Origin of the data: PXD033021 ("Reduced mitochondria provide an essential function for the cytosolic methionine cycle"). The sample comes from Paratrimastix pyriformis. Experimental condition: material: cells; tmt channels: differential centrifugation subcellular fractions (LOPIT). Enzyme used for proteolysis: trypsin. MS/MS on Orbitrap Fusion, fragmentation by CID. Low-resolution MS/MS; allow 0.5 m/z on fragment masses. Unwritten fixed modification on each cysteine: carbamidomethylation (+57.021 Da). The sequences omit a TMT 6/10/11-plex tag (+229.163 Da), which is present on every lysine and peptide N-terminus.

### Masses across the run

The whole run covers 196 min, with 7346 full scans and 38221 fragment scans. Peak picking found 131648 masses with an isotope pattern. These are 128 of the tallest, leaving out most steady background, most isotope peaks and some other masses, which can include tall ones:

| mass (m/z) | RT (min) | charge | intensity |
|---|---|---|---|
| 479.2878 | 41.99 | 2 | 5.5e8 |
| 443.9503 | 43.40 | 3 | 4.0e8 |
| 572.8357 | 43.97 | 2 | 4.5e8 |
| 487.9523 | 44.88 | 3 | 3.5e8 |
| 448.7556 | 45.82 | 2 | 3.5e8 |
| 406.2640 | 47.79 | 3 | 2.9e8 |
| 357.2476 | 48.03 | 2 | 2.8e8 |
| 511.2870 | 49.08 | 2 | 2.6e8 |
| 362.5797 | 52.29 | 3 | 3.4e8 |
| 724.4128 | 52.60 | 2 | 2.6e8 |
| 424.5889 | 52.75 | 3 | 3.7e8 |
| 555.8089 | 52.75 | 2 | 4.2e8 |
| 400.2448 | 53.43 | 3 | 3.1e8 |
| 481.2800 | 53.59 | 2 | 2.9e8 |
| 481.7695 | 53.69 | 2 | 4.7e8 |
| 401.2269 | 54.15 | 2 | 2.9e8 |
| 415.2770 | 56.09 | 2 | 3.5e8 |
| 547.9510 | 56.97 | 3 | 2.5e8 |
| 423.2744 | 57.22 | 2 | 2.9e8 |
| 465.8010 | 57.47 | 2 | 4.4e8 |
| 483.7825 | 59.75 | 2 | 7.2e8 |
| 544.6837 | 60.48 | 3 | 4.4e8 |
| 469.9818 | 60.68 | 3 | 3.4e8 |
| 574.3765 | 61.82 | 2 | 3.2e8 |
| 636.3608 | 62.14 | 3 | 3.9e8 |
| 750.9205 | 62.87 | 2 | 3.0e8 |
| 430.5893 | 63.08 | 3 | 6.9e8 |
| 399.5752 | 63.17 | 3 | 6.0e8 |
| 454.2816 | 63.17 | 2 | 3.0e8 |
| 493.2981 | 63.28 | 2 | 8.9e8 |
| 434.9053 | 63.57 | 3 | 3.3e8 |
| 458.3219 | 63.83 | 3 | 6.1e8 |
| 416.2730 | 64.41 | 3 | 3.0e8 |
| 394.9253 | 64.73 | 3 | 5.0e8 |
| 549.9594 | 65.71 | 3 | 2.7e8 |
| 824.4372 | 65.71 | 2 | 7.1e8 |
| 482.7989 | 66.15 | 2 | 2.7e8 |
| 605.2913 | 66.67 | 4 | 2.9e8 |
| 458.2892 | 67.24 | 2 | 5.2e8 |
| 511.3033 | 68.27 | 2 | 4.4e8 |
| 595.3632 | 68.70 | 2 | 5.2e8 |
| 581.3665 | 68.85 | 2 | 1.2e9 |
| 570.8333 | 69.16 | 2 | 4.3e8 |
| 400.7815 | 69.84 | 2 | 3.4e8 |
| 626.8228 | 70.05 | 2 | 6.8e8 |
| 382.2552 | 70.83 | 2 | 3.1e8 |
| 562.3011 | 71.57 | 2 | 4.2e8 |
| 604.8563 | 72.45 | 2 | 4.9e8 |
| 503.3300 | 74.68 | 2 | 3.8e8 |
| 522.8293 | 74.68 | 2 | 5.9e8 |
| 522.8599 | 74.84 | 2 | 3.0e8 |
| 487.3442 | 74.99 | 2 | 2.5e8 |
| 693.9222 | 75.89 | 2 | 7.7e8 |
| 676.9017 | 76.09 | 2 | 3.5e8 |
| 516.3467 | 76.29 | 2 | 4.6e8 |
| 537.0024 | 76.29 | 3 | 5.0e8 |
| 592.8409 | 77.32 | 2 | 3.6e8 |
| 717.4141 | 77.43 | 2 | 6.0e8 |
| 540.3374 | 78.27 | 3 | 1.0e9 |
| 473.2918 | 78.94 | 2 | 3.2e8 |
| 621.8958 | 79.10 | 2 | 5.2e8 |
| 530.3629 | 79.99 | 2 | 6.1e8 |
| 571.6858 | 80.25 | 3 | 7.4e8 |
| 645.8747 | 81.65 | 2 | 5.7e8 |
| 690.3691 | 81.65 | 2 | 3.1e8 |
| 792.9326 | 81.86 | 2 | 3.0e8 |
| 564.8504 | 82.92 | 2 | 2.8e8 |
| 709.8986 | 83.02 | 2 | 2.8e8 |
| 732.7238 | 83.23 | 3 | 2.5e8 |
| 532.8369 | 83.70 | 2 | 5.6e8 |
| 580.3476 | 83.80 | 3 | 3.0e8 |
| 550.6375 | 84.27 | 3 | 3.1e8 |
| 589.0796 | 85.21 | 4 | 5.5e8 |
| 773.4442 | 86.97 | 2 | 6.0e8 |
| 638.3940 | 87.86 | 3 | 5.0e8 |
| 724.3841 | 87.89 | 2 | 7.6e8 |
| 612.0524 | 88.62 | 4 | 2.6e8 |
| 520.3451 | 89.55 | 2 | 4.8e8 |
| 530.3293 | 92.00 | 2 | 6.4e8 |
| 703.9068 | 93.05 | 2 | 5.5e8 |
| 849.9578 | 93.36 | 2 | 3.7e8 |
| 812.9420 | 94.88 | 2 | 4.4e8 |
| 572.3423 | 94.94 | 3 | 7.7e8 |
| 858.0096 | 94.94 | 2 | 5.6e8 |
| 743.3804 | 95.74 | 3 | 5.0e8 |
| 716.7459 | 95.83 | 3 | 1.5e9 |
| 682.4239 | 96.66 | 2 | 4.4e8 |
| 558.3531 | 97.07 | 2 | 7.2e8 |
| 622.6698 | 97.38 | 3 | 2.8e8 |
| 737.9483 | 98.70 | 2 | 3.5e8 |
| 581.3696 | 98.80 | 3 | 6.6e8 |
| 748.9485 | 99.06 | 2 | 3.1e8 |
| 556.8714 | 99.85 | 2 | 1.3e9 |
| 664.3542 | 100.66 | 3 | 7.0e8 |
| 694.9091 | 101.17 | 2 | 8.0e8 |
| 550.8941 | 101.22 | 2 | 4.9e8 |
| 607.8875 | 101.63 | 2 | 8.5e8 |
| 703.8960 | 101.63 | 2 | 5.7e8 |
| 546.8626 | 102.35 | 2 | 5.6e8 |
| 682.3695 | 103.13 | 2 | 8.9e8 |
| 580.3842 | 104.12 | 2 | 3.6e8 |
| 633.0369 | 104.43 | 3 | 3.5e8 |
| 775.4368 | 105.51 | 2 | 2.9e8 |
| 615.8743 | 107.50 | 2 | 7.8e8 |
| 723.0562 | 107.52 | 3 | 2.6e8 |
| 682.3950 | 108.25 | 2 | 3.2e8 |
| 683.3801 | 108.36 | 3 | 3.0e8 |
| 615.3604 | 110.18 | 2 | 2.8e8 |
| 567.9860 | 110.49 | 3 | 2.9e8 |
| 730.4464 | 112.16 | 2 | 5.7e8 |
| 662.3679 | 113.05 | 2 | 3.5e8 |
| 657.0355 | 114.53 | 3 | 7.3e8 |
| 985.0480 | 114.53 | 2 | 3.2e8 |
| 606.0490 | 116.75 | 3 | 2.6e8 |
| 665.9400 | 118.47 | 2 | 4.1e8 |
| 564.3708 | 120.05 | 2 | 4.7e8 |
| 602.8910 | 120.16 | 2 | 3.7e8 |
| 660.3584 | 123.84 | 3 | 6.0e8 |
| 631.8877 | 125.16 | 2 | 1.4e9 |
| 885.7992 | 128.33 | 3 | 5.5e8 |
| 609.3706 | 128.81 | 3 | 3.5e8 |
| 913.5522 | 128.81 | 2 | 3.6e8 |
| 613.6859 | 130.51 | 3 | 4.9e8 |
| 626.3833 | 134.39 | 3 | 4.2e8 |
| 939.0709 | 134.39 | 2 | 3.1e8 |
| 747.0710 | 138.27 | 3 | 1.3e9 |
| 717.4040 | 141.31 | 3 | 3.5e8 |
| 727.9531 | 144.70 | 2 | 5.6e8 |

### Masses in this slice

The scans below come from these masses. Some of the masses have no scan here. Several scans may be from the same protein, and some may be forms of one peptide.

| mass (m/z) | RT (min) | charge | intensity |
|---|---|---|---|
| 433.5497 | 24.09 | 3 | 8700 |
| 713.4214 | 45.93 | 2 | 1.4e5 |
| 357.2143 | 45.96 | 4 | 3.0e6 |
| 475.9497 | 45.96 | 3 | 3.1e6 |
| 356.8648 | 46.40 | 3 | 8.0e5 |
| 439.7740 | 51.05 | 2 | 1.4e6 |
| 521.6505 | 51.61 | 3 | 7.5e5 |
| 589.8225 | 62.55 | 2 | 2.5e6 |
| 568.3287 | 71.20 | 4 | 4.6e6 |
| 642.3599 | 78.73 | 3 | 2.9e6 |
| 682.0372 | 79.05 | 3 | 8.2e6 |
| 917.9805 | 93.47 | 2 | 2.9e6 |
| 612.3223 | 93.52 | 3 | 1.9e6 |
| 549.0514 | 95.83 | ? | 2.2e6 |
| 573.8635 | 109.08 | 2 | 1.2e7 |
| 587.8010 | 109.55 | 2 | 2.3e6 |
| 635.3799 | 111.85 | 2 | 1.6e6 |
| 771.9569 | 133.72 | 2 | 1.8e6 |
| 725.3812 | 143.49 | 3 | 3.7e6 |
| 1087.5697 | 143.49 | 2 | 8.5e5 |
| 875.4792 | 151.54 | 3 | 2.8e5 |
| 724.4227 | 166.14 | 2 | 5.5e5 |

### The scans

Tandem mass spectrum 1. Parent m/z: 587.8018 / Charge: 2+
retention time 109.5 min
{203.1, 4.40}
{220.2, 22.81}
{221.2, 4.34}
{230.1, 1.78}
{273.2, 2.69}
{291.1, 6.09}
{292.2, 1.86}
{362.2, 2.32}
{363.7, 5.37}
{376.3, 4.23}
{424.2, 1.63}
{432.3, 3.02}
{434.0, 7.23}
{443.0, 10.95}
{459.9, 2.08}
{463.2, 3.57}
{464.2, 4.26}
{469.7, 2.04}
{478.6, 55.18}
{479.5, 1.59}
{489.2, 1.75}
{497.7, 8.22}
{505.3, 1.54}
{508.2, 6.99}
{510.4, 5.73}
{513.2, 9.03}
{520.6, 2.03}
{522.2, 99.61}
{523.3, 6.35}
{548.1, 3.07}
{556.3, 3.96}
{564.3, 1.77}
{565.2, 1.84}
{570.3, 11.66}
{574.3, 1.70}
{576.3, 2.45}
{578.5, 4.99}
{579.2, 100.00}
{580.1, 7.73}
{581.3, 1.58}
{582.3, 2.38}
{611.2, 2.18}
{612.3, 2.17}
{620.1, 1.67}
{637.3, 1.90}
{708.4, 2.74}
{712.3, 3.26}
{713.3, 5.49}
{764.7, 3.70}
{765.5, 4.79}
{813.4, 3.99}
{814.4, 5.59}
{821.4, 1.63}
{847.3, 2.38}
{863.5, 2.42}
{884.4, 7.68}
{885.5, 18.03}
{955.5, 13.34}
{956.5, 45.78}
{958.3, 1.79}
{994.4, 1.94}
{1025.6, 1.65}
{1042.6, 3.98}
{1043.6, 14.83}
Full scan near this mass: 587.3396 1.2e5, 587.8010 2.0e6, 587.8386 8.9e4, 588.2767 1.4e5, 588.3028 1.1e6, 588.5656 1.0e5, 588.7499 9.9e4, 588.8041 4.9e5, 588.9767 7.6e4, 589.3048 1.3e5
Labelled peaks:
203.1  y2-NH3
220.2  y2
273.2  y3-H2O
291.1  y3
362.2  y4
463.2  y5
464.2  b2
579.2  prec-H2O²⁺
611.2  b3
712.3  b4
813.4  b5
884.4  b6
955.5  b7
1042.6  b8
Proposed sequence: FSFTTAASN (prob. 0.99)
From: RhoGEF domain (PAPYR_6273, A0ABQ8UHZ3)

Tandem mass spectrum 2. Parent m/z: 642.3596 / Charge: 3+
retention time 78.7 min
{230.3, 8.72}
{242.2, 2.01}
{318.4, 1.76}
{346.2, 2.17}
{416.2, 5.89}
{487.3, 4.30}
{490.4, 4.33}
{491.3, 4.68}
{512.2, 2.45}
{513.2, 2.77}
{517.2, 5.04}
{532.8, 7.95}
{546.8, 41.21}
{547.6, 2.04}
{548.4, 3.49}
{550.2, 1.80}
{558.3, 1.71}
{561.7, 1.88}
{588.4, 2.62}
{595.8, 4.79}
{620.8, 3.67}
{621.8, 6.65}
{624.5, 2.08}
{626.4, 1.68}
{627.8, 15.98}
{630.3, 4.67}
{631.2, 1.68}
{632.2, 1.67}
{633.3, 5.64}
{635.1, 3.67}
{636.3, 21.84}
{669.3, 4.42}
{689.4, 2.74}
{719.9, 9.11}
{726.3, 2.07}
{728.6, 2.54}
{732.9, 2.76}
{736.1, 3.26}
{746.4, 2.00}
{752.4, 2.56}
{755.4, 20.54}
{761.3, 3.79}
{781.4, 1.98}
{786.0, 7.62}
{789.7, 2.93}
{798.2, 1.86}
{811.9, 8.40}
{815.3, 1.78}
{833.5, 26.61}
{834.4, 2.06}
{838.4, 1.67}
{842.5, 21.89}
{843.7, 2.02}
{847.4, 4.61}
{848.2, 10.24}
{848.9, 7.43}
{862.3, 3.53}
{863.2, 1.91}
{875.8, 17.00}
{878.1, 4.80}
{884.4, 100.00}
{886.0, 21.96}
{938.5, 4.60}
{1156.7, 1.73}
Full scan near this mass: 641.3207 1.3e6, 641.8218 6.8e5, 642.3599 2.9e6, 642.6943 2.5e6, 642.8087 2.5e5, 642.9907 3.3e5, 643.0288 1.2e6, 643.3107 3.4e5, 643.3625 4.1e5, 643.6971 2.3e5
Labelled peaks:
416.2  b1
487.3  b2
546.8  b5²⁺
548.4  y6
588.4  b3
636.3  prec-H2O³⁺
669.3  y11²⁺
689.4  b8²⁺
719.9  y12²⁺
732.9  b9²⁺
755.4  y13²⁺
761.3  b10²⁺
811.9  b11²⁺
833.5  y9
834.4  y9 isotope
875.8  b13²⁺
Proposed sequence: WATFKPTSSGTAGR (prob. 0.99)
From: Choice-of-anchor D domain (PAPYR_2452, A0ABQ8URC5)

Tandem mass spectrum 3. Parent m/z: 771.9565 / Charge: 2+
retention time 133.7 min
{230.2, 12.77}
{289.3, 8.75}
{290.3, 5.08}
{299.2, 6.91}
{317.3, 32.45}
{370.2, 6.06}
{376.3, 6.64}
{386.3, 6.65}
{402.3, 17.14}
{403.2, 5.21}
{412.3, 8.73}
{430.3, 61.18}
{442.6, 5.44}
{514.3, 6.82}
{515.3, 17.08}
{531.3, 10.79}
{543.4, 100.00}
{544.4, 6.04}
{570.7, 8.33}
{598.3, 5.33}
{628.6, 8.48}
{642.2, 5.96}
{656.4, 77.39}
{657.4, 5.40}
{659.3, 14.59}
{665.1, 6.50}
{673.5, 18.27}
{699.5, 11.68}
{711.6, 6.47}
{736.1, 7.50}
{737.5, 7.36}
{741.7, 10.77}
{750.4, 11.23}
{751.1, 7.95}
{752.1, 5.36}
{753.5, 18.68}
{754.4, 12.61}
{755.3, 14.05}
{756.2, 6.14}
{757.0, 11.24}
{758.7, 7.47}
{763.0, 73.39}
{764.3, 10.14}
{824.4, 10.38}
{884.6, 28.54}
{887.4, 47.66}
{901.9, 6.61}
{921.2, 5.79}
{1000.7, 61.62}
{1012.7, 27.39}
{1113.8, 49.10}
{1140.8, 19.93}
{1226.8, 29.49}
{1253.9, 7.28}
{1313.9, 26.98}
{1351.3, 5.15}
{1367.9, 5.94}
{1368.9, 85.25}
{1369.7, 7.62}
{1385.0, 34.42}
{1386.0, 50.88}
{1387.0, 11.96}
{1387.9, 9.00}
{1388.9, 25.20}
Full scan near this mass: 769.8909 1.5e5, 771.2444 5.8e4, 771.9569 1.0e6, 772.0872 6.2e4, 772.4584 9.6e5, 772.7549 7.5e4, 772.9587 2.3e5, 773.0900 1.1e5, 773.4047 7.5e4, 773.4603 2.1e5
Labelled peaks:
289.3  a1
317.3  b1
386.3  y3-NH3
402.3  a2
412.3  b2-H2O
430.3  b2
514.3  y4-NH3
515.3  a3
531.3  y4
543.4  b3
544.4  b3 isotope
628.6  a4
656.4  b4
657.4  b4 isotope
659.3  y5
753.5  b5-H2O
763.0  prec-H2O²⁺
884.6  b6
887.4  y7
1000.7  y8
1012.7  b7
1113.8  y9
1140.8  b8
1226.8  y10
1253.9  b9
1368.9  b10
Proposed sequence: SLLLDLQQLDR (prob. 0.99)
From: Neuroblastoma-amplified sequence (PAPYR_3688, A0ABQ8UM75)

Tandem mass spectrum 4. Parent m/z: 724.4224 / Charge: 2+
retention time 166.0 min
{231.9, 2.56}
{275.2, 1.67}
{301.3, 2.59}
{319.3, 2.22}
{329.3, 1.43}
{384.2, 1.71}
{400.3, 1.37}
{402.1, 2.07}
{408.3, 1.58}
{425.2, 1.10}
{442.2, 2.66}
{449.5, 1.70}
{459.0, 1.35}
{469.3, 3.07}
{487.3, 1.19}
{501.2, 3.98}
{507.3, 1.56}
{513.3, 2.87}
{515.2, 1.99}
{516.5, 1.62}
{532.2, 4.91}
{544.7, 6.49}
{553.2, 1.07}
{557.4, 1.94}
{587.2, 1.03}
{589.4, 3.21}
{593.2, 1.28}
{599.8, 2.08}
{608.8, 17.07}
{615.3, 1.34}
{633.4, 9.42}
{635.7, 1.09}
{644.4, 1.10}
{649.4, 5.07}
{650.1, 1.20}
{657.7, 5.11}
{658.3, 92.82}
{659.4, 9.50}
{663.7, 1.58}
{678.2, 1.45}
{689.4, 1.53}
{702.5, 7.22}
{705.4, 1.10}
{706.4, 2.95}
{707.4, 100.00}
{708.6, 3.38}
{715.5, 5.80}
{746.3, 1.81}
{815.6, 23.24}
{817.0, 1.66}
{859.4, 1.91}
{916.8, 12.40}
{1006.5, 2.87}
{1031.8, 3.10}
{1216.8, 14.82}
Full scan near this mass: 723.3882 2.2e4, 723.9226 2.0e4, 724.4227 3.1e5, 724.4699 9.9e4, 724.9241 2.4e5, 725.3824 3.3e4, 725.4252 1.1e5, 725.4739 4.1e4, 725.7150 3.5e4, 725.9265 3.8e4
Labelled peaks:
231.9  y2
301.3  a1
442.2  b2
532.2  y5
589.4  b3
633.4  y6
702.5  b4
715.5  prec-H2O²⁺
815.6  b5
916.8  b6
1006.5  y9
1031.8  b7
1216.8  b9
Proposed sequence: VIFLLTDGQVN (prob. 0.99)
From: Vault protein inter-alpha-trypsin domain (PAPYR_5583, A0ABQ8ULP1)

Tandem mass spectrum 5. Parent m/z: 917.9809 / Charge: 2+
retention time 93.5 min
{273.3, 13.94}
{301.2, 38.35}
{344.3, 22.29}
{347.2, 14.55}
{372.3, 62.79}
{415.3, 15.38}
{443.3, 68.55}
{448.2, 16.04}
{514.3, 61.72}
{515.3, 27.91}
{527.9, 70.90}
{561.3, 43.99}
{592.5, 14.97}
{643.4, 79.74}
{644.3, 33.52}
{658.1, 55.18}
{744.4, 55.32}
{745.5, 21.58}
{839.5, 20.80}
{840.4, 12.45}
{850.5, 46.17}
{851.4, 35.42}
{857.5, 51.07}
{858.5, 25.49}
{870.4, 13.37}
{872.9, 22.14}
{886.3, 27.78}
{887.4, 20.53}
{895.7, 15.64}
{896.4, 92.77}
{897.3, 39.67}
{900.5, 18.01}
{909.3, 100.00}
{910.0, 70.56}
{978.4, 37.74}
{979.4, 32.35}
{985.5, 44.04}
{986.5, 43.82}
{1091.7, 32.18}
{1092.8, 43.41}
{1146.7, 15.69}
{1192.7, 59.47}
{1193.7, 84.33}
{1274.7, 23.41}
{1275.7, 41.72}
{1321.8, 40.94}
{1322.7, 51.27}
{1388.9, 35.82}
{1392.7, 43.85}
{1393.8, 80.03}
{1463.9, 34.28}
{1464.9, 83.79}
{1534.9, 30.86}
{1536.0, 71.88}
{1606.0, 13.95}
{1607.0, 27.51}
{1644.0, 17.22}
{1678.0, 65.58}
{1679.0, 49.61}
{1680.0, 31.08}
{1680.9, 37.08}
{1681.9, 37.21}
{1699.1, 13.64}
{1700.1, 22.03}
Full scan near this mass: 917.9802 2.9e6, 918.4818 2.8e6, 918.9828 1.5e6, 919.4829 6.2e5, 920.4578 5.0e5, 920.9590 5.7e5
Labelled peaks:
273.3  a1
301.2  b1
344.3  a2
347.2  y3
372.3  b2
415.3  a3
443.3  b3
448.2  y4
514.3  b4
515.3  b4 isotope
561.3  y5
643.4  b5
644.3  b5 isotope
744.4  b6
745.5  b6 isotope
839.5  b7-H2O
840.4  b7-H2O isotope
850.5  y7
857.5  b7
858.5  b7 isotope
909.3  prec-H2O²⁺
978.4  y8
985.5  b8
1091.7  y9
1192.7  y10
1274.7  b10
1321.8  y11
1392.7  y12
1463.9  y13
1534.9  y14
Proposed sequence: AAAAETLQCELTTAR (prob. 0.99)
From: RhoGEF domain (PAPYR_6273, A0ABQ8UHZ3)

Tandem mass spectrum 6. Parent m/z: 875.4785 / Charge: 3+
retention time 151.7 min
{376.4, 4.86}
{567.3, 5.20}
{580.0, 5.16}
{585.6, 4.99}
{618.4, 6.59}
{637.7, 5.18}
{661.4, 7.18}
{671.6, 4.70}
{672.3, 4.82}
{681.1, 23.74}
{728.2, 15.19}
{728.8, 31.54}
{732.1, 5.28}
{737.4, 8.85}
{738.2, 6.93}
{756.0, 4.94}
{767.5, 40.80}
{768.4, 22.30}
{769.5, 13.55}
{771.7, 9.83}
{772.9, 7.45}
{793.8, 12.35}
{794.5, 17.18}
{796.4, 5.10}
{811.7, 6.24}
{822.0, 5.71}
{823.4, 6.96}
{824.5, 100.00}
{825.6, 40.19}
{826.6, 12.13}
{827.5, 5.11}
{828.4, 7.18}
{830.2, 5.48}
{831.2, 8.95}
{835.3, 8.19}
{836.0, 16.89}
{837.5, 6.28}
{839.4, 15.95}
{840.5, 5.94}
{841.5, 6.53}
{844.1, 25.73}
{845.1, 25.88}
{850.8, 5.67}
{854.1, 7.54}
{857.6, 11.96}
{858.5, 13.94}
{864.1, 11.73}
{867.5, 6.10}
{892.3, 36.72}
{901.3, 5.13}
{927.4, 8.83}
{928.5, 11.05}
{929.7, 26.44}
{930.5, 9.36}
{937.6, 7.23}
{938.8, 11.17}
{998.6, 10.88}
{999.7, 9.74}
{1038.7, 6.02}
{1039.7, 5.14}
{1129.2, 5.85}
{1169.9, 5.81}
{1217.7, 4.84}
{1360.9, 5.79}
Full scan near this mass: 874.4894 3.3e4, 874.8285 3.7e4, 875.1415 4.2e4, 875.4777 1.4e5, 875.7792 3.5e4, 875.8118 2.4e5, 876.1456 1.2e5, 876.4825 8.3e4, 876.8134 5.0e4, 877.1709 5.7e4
Labelled peaks:
376.4  y1
580.0  b10²⁺
637.7  b11²⁺
681.1  b12²⁺
728.8  b13-H2O²⁺
737.4  b13²⁺
767.5  y4
768.4  y4 isotope
793.8  b14²⁺
824.5  y5
825.6  y5 isotope
839.4  b7-NH3
840.5  b7-NH3 isotope
892.3  b16-H2O²⁺
901.3  b16²⁺
927.4  b8
928.5  y15²⁺
929.7  b17²⁺
937.6  y6
998.6  b9
1038.7  y7
Proposed sequence: IAGLNASAACDSLLTLGPFM[Oxidation]K (prob. 0.90)
From: RhoGEF domain (PAPYR_6273, A0ABQ8UHZ3)

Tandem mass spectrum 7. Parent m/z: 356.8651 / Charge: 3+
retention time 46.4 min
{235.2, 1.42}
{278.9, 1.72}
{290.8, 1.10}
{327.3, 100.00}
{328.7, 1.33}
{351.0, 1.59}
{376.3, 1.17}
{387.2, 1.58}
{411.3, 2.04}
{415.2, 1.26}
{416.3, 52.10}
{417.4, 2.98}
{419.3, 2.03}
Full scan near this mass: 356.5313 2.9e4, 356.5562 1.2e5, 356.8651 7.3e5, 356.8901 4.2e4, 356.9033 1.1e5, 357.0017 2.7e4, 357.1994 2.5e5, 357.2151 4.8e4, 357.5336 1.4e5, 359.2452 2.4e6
Labelled peaks:
327.3  y5²⁺
416.3  b2
417.4  b2 isotope
419.3  y3
Proposed sequence: ADPHFPR (prob. 0.30)
From: Vault protein inter-alpha-trypsin domain (PAPYR_5583, A0ABQ8ULP1), if the peptide is right

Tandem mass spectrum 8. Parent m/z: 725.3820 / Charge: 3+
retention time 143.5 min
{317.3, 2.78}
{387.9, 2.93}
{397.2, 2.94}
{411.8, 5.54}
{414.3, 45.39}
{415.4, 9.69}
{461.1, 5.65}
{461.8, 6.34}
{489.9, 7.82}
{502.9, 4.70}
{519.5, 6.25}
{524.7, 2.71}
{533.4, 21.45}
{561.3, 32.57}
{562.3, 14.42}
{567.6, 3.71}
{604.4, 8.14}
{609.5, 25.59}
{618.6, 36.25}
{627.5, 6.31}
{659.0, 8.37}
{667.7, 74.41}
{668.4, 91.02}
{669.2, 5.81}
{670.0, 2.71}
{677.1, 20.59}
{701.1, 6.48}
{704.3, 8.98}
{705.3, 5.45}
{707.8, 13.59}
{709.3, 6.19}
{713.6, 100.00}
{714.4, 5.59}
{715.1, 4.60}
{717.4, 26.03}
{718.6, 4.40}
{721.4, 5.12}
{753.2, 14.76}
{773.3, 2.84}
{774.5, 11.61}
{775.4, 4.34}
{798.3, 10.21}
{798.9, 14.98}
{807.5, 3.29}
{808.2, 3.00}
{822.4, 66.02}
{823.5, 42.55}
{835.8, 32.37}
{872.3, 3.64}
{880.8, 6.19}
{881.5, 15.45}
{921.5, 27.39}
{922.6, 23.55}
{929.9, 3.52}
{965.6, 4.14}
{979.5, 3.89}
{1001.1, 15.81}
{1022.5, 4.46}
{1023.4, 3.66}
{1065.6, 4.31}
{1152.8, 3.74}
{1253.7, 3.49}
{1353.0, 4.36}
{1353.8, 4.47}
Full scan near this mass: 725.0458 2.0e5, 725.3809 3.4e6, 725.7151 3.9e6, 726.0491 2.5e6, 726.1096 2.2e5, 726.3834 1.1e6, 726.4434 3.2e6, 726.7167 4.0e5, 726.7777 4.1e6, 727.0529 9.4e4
Labelled peaks:
317.3  y3
397.2  y4-NH3
411.8  y7²⁺
414.3  y4
415.4  y4 isotope
533.4  b8²⁺
561.3  y5
562.3  y5 isotope
604.4  b3
667.7  b11-H2O²⁺
677.1  b11²⁺
704.3  y6-NH3
717.4  b4
721.4  y6
774.5  b5
775.4  b5 isotope
798.3  b13-H2O²⁺
807.5  b13²⁺
822.4  y7
823.5  y7 isotope
921.5  b6 or y8
1022.5  y9
1023.4  y9 isotope
1065.6  b8
Proposed sequence: FNIIGFGSSTVTCFPAAR (prob. 0.99)
From: Vault protein inter-alpha-trypsin domain (PAPYR_5583, A0ABQ8ULP1)

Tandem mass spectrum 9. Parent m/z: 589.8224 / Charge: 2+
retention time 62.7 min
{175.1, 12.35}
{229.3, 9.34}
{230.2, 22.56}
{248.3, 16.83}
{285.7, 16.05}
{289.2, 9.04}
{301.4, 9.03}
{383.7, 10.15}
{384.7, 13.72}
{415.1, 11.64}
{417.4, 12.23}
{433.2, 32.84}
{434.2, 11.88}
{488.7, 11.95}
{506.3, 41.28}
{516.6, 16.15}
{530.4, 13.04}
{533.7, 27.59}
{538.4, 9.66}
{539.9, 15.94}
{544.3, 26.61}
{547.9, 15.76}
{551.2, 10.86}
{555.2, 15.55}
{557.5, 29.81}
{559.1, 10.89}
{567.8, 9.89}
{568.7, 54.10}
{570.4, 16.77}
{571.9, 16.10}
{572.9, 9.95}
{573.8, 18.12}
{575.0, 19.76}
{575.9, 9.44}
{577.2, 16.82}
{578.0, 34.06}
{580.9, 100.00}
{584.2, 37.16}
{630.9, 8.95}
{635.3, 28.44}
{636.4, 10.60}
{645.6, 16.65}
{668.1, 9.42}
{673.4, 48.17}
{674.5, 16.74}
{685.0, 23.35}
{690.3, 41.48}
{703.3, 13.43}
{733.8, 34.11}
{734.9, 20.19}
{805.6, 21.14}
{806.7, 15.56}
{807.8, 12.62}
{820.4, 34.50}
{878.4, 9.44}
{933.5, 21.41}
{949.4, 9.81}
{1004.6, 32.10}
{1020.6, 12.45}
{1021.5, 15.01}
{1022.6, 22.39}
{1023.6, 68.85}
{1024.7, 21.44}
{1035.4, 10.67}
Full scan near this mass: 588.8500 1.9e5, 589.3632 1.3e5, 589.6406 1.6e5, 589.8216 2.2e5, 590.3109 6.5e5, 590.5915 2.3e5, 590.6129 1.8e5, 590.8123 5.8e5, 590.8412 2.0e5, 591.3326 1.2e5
Labelled peaks:
175.1  y1
506.3  y4
544.3  b3
580.9  prec-H2O²⁺
635.3  y5
636.4  y5 isotope
673.4  b4
674.5  b4 isotope
820.4  b5
878.4  y7
933.5  b6
1004.6  b7
Proposed sequence: ANEEFIAR (prob. 0.99)
From: 26S proteasome non-ATPase regulatory subunit 1 B (PAPYR_5633, A0ABQ8UL47)

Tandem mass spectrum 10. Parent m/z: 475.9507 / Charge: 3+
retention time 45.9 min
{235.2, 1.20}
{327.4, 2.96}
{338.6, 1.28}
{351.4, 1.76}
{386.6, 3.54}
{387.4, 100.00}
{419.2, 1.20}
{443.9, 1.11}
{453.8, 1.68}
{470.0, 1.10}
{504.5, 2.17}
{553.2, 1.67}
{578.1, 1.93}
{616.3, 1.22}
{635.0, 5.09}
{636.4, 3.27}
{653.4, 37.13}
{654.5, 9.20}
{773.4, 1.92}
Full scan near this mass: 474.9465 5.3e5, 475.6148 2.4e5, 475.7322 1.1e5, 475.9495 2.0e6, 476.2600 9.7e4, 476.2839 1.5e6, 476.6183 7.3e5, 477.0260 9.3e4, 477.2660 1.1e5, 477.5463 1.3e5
Labelled peaks:
327.4  y5²⁺
387.4  b3²⁺
504.5  b5²⁺
636.4  y5-NH3
653.4  y5
654.5  y5 isotope
Proposed sequence: KADPHFPR (prob. 0.90)
From: Vault protein inter-alpha-trypsin domain (PAPYR_5583, A0ABQ8ULP1)

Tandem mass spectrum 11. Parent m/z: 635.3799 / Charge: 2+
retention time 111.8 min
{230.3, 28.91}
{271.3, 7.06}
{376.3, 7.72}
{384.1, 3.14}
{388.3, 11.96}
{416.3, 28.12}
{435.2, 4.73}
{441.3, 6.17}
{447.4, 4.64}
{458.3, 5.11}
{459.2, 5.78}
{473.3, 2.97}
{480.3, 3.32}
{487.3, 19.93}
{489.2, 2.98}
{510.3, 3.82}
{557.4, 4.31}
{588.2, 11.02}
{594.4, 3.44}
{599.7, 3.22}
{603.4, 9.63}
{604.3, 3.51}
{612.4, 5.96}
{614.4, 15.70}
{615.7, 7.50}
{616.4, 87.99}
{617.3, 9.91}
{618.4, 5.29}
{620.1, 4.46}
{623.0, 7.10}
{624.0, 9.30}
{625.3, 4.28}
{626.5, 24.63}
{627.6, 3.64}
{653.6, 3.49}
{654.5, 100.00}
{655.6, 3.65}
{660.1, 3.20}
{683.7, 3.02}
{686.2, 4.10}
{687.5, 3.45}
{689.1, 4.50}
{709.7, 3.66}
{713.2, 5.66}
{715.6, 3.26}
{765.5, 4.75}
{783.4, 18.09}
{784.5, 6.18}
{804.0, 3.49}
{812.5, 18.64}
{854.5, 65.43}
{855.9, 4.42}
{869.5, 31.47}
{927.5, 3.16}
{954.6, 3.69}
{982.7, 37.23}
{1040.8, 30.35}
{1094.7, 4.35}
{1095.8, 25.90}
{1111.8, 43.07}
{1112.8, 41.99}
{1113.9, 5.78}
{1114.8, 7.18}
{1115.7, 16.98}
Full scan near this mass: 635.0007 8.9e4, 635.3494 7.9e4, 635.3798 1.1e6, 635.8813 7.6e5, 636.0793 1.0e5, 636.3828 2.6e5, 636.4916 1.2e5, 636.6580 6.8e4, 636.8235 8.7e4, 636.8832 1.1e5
Labelled peaks:
271.3  y2-NH3
388.3  a1
416.3  b1
441.3  y4-NH3
458.3  y4
459.2  a2
487.3  b2
557.4  y5
588.2  a3
616.4  b3
617.3  b3 isotope
626.5  prec-H2O²⁺
654.5  y6
655.6  y6 isotope
765.5  y7-H2O
783.4  y7
812.5  b5
854.5  y8
869.5  b6
954.6  a7
982.7  b7
1095.8  b8
Proposed sequence: WAEPVGLLR (prob. 0.99)
From: Neuroblastoma-amplified sequence (PAPYR_3688, A0ABQ8UM75)

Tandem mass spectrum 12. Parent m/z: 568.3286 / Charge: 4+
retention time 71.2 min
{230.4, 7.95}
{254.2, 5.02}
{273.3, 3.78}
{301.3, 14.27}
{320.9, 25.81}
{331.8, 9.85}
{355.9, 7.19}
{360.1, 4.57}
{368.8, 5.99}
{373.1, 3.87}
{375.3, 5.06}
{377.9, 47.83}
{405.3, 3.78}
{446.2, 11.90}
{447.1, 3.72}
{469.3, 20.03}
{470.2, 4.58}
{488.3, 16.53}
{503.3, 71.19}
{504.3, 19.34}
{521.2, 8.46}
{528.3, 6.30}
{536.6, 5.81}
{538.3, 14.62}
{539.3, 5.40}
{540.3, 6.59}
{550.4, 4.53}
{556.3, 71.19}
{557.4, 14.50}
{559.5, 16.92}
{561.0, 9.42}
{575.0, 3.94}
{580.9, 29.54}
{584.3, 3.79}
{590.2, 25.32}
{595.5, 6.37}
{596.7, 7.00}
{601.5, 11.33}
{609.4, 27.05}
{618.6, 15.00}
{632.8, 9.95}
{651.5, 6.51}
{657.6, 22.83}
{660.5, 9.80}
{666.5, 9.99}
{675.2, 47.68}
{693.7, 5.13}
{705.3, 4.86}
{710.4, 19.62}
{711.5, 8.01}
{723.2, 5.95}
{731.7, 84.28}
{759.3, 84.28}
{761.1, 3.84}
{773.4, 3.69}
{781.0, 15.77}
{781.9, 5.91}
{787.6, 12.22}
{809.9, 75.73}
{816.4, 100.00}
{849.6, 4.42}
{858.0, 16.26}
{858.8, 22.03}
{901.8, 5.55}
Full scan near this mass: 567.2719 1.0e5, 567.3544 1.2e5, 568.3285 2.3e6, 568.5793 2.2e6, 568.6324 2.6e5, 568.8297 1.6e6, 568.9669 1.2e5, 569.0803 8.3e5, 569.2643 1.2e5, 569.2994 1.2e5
Labelled peaks:
273.3  a1
301.3  b1
320.9  y6²⁺
375.3  y3
377.9  y8²⁺
446.2  y4
447.1  y4 isotope
469.3  b3
470.2  b3 isotope
503.3  y5
504.3  y5 isotope
521.2  y15³⁺
528.3  a4
538.3  b4-H2O
539.3  b4-H2O isotope
556.3  b4
557.4  b4 isotope
590.2  b16³⁺
601.5  y18³⁺
609.4  y12-H2O²⁺ or b17³⁺
618.6  y12²⁺
632.8  b18³⁺
657.6  y20³⁺
675.2  y13²⁺
710.4  b6
711.5  b6 isotope
731.7  y14²⁺
759.3  b13²⁺
781.0  y15²⁺
787.6  b14²⁺
809.9  y16²⁺
816.4  b15²⁺
858.0  y17²⁺
Proposed sequence: APASPGVLIRPVEGGHGATVR (prob. 0.99)
From: Vault protein inter-alpha-trypsin domain (PAPYR_5583, A0ABQ8ULP1)

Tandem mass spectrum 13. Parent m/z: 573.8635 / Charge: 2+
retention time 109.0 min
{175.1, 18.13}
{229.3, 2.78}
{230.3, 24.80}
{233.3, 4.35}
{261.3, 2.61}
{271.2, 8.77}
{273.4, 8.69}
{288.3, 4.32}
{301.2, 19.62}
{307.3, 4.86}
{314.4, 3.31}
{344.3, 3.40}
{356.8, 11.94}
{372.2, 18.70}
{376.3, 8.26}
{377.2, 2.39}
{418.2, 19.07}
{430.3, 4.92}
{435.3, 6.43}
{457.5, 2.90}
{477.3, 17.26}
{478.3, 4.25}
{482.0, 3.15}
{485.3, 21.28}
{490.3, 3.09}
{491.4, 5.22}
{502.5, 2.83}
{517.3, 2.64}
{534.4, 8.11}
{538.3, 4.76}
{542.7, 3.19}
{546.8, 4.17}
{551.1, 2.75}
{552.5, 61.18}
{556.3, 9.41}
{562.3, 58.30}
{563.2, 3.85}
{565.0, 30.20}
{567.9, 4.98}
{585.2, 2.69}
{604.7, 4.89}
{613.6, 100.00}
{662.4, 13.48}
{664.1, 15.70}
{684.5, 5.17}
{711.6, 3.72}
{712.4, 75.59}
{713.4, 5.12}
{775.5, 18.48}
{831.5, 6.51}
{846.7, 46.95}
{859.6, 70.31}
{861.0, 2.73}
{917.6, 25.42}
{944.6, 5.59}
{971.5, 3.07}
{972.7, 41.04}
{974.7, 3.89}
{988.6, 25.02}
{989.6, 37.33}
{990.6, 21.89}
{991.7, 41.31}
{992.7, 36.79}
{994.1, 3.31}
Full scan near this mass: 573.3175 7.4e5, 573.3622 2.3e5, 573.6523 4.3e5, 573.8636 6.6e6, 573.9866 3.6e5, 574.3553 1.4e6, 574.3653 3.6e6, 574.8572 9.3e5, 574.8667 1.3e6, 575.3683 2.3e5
Labelled peaks:
175.1  y1
271.2  y2-NH3
288.3  y2
301.2  b1
344.3  a2
372.2  b2
418.2  y3-NH3
435.3  y3
457.5  a3
485.3  b3
517.3  y4-NH3
534.4  y4
565.0  prec-H2O²⁺
662.4  y5
684.5  a5
712.4  b5
713.4  b5 isotope
775.5  y6
831.5  a6
846.7  y7
859.6  b6
944.6  a7
972.7  b7
Proposed sequence: AALQVFLR (prob. 0.99)
From: Vault protein inter-alpha-trypsin domain (PAPYR_5583, A0ABQ8ULP1)

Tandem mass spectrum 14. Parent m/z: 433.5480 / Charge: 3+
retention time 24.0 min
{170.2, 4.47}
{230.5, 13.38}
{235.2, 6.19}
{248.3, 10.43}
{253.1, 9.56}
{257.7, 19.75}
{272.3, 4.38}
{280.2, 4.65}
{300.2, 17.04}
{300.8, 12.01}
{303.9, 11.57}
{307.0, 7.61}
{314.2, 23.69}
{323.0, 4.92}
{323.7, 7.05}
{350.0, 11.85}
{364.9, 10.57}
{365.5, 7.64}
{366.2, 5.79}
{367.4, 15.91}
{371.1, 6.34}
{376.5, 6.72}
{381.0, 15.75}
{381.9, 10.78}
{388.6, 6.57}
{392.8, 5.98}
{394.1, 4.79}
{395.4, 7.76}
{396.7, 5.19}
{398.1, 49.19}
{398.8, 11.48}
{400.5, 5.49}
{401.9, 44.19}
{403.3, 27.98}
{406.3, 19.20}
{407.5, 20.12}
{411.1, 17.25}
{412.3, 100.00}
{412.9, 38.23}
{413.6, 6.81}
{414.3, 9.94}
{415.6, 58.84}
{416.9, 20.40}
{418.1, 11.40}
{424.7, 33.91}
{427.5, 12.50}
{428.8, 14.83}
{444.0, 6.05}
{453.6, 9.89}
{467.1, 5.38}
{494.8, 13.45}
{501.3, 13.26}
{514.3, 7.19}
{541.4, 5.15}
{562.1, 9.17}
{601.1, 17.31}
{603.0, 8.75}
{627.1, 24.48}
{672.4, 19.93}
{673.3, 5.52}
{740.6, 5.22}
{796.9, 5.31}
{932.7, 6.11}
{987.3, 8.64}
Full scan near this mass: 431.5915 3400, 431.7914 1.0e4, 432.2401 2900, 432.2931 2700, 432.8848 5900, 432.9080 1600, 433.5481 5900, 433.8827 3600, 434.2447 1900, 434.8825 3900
Labelled peaks:
257.7  b2²⁺
314.2  b3²⁺
350.0  b4²⁺
367.4  b1
414.3  b5²⁺
514.3  b2
601.1  y4
672.4  y5
673.3  y5 isotope
987.3  b6
Proposed sequence: HM[Oxidation]LAECHR (prob. 0.95)
From: 26S proteasome non-ATPase regulatory subunit 1 B (PAPYR_5633, A0ABQ8UL47)

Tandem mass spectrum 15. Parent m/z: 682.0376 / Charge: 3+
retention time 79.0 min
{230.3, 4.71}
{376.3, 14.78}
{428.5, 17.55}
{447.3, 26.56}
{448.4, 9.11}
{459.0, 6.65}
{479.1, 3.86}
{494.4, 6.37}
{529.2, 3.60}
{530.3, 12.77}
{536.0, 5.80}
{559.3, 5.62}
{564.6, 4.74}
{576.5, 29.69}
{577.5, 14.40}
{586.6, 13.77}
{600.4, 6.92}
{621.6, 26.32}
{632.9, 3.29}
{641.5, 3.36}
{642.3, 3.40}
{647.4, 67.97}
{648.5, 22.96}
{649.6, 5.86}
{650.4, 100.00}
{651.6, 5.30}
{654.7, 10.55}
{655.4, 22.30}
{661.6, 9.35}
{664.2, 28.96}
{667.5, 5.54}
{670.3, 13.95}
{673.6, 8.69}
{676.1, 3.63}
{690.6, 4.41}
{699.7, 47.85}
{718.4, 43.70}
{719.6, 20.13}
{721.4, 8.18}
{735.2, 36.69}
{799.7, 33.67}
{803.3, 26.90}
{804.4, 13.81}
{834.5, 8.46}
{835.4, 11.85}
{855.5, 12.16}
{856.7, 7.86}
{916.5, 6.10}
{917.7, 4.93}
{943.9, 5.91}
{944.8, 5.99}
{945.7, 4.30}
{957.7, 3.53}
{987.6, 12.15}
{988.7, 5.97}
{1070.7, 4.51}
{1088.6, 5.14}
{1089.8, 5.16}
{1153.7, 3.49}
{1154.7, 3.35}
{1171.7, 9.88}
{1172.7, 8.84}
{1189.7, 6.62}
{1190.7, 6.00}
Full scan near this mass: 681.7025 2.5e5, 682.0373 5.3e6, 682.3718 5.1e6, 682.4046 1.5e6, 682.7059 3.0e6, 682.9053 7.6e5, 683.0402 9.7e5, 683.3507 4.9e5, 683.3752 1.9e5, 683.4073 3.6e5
Labelled peaks:
376.3  y1
428.5  y6²⁺
447.3  y2
448.4  y2 isotope
479.1  y7²⁺
494.4  b7²⁺
536.0  b8-H2O²⁺
576.5  y3
577.5  y3 isotope
586.6  b9-H2O²⁺
621.6  y10²⁺
647.4  y4
648.5  y4 isotope
664.2  b10²⁺
699.7  b11²⁺
718.4  y5
719.6  y5 isotope
735.2  b12²⁺
799.7  b13²⁺
803.3  b5
804.4  b5 isotope
835.4  b14²⁺
855.5  y6
856.7  y6 isotope
916.5  b6
987.6  b7
988.7  b7 isotope
1088.6  b8
1171.7  b9-H2O
1172.7  b9-H2O isotope
1189.7  b9
1190.7  b9 isotope
Proposed sequence: SLEEDLATTHAAEAK (prob. 0.99)
From: RhoGEF domain (PAPYR_6273, A0ABQ8UHZ3)

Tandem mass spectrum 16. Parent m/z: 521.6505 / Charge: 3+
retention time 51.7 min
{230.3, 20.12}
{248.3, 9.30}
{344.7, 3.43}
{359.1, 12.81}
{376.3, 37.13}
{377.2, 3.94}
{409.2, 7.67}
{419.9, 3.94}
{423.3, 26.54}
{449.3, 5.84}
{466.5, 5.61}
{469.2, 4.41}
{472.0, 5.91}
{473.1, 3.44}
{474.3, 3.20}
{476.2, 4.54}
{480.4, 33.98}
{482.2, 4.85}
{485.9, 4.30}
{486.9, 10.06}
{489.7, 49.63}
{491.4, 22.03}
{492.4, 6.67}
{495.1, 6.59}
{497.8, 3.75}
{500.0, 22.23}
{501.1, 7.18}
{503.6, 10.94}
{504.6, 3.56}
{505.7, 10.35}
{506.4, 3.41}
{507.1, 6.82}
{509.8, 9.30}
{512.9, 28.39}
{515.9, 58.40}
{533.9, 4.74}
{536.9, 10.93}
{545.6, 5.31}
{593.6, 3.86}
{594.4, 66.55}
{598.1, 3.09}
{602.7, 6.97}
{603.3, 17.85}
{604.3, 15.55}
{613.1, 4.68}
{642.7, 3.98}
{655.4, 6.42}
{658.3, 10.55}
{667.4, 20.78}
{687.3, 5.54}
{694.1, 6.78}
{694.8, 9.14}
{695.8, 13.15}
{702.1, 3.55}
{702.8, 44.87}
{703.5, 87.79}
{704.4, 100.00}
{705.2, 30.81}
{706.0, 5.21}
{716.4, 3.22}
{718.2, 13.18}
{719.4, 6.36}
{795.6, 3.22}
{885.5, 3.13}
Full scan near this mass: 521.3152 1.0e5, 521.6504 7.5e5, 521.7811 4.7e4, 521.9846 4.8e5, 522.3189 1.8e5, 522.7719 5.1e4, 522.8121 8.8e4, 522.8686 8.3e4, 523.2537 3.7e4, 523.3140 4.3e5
Labelled peaks:
376.3  y1
377.2  y1 isotope
423.3  b3²⁺
480.4  b4²⁺
491.4  y2
492.4  y2 isotope
515.9  prec-H2O³⁺
536.9  b5²⁺
594.4  b6²⁺
603.3  y6²⁺
716.4  b2
718.2  y4
Proposed sequence: EKENLDK (prob. 0.99)
From: RhoGEF domain (PAPYR_6273, A0ABQ8UHZ3)

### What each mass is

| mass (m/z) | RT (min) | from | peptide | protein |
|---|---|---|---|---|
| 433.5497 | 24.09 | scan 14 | HM[Oxidation]LAECHR | 26S proteasome non-ATPase regulatory subunit 1 B (A0ABQ8UL47) |
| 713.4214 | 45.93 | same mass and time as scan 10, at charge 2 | KADPHFPR | Vault protein inter-alpha-trypsin domain (A0ABQ8ULP1) |
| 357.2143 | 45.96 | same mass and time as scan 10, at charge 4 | KADPHFPR | Vault protein inter-alpha-trypsin domain (A0ABQ8ULP1) |
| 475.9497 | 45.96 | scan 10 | KADPHFPR | Vault protein inter-alpha-trypsin domain (A0ABQ8ULP1) |
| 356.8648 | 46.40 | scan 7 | ADPHFPR (only a guess) | Vault protein inter-alpha-trypsin domain (A0ABQ8ULP1), if the peptide is right |
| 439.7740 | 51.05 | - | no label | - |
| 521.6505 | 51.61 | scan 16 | EKENLDK | RhoGEF domain (A0ABQ8UHZ3) |
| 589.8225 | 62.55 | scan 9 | ANEEFIAR | 26S proteasome non-ATPase regulatory subunit 1 B (A0ABQ8UL47) |
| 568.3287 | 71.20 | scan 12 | APASPGVLIRPVEGGHGATVR | Vault protein inter-alpha-trypsin domain (A0ABQ8ULP1) |
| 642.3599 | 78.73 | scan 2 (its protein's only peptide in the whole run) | WATFKPTSSGTAGR | Choice-of-anchor D domain (A0ABQ8URC5) (rests on one peptide) |
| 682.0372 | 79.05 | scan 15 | SLEEDLATTHAAEAK | RhoGEF domain (A0ABQ8UHZ3) |
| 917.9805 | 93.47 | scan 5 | AAAAETLQCELTTAR | RhoGEF domain (A0ABQ8UHZ3) |
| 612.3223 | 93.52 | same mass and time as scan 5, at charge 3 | AAAAETLQCELTTAR | RhoGEF domain (A0ABQ8UHZ3) |
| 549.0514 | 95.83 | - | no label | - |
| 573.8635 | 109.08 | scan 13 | AALQVFLR | Vault protein inter-alpha-trypsin domain (A0ABQ8ULP1) |
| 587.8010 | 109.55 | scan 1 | FSFTTAASN | RhoGEF domain (A0ABQ8UHZ3) |
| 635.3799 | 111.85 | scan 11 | WAEPVGLLR | Neuroblastoma-amplified sequence (A0ABQ8UM75) |
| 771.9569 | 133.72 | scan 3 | SLLLDLQQLDR | Neuroblastoma-amplified sequence (A0ABQ8UM75) |
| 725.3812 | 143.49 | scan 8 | FNIIGFGSSTVTCFPAAR | Vault protein inter-alpha-trypsin domain (A0ABQ8ULP1) |
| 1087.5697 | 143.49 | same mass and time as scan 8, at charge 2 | FNIIGFGSSTVTCFPAAR | Vault protein inter-alpha-trypsin domain (A0ABQ8ULP1) |
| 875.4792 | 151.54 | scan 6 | IAGLNASAACDSLLTLGPFM[Oxidation]K | RhoGEF domain (A0ABQ8UHZ3) |
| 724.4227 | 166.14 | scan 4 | VIFLLTDGQVN | Vault protein inter-alpha-trypsin domain (A0ABQ8ULP1) |

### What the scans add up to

- Scans 1, 5, 6, 15 and 16: 5 peptides of RhoGEF domain (PAPYR_6273, A0ABQ8UHZ3). These scans cover residues 102-116, 153-167, 472-492, 587-593 and 732-740 of its 758 residues.
- Scans 3 and 11: 2 peptides of Neuroblastoma-amplified sequence (PAPYR_3688, A0ABQ8UM75). These scans cover residues 1423-1433 and 2926-2934 of its 3204 residues.
- Scans 4, 8, 10, 12 and 13: 5 peptides of Vault protein inter-alpha-trypsin domain (PAPYR_5583, A0ABQ8ULP1). These scans cover residues 197-217, 295-302, 310-327 and 364-382 of its 975 residues. Scan 7 may belong here too.
- Scans 9 and 14: 2 peptides of 26S proteasome non-ATPase regulatory subunit 1 B (PAPYR_5633, A0ABQ8UL47). These scans cover residues 183-190 and 359-366 of its 919 residues.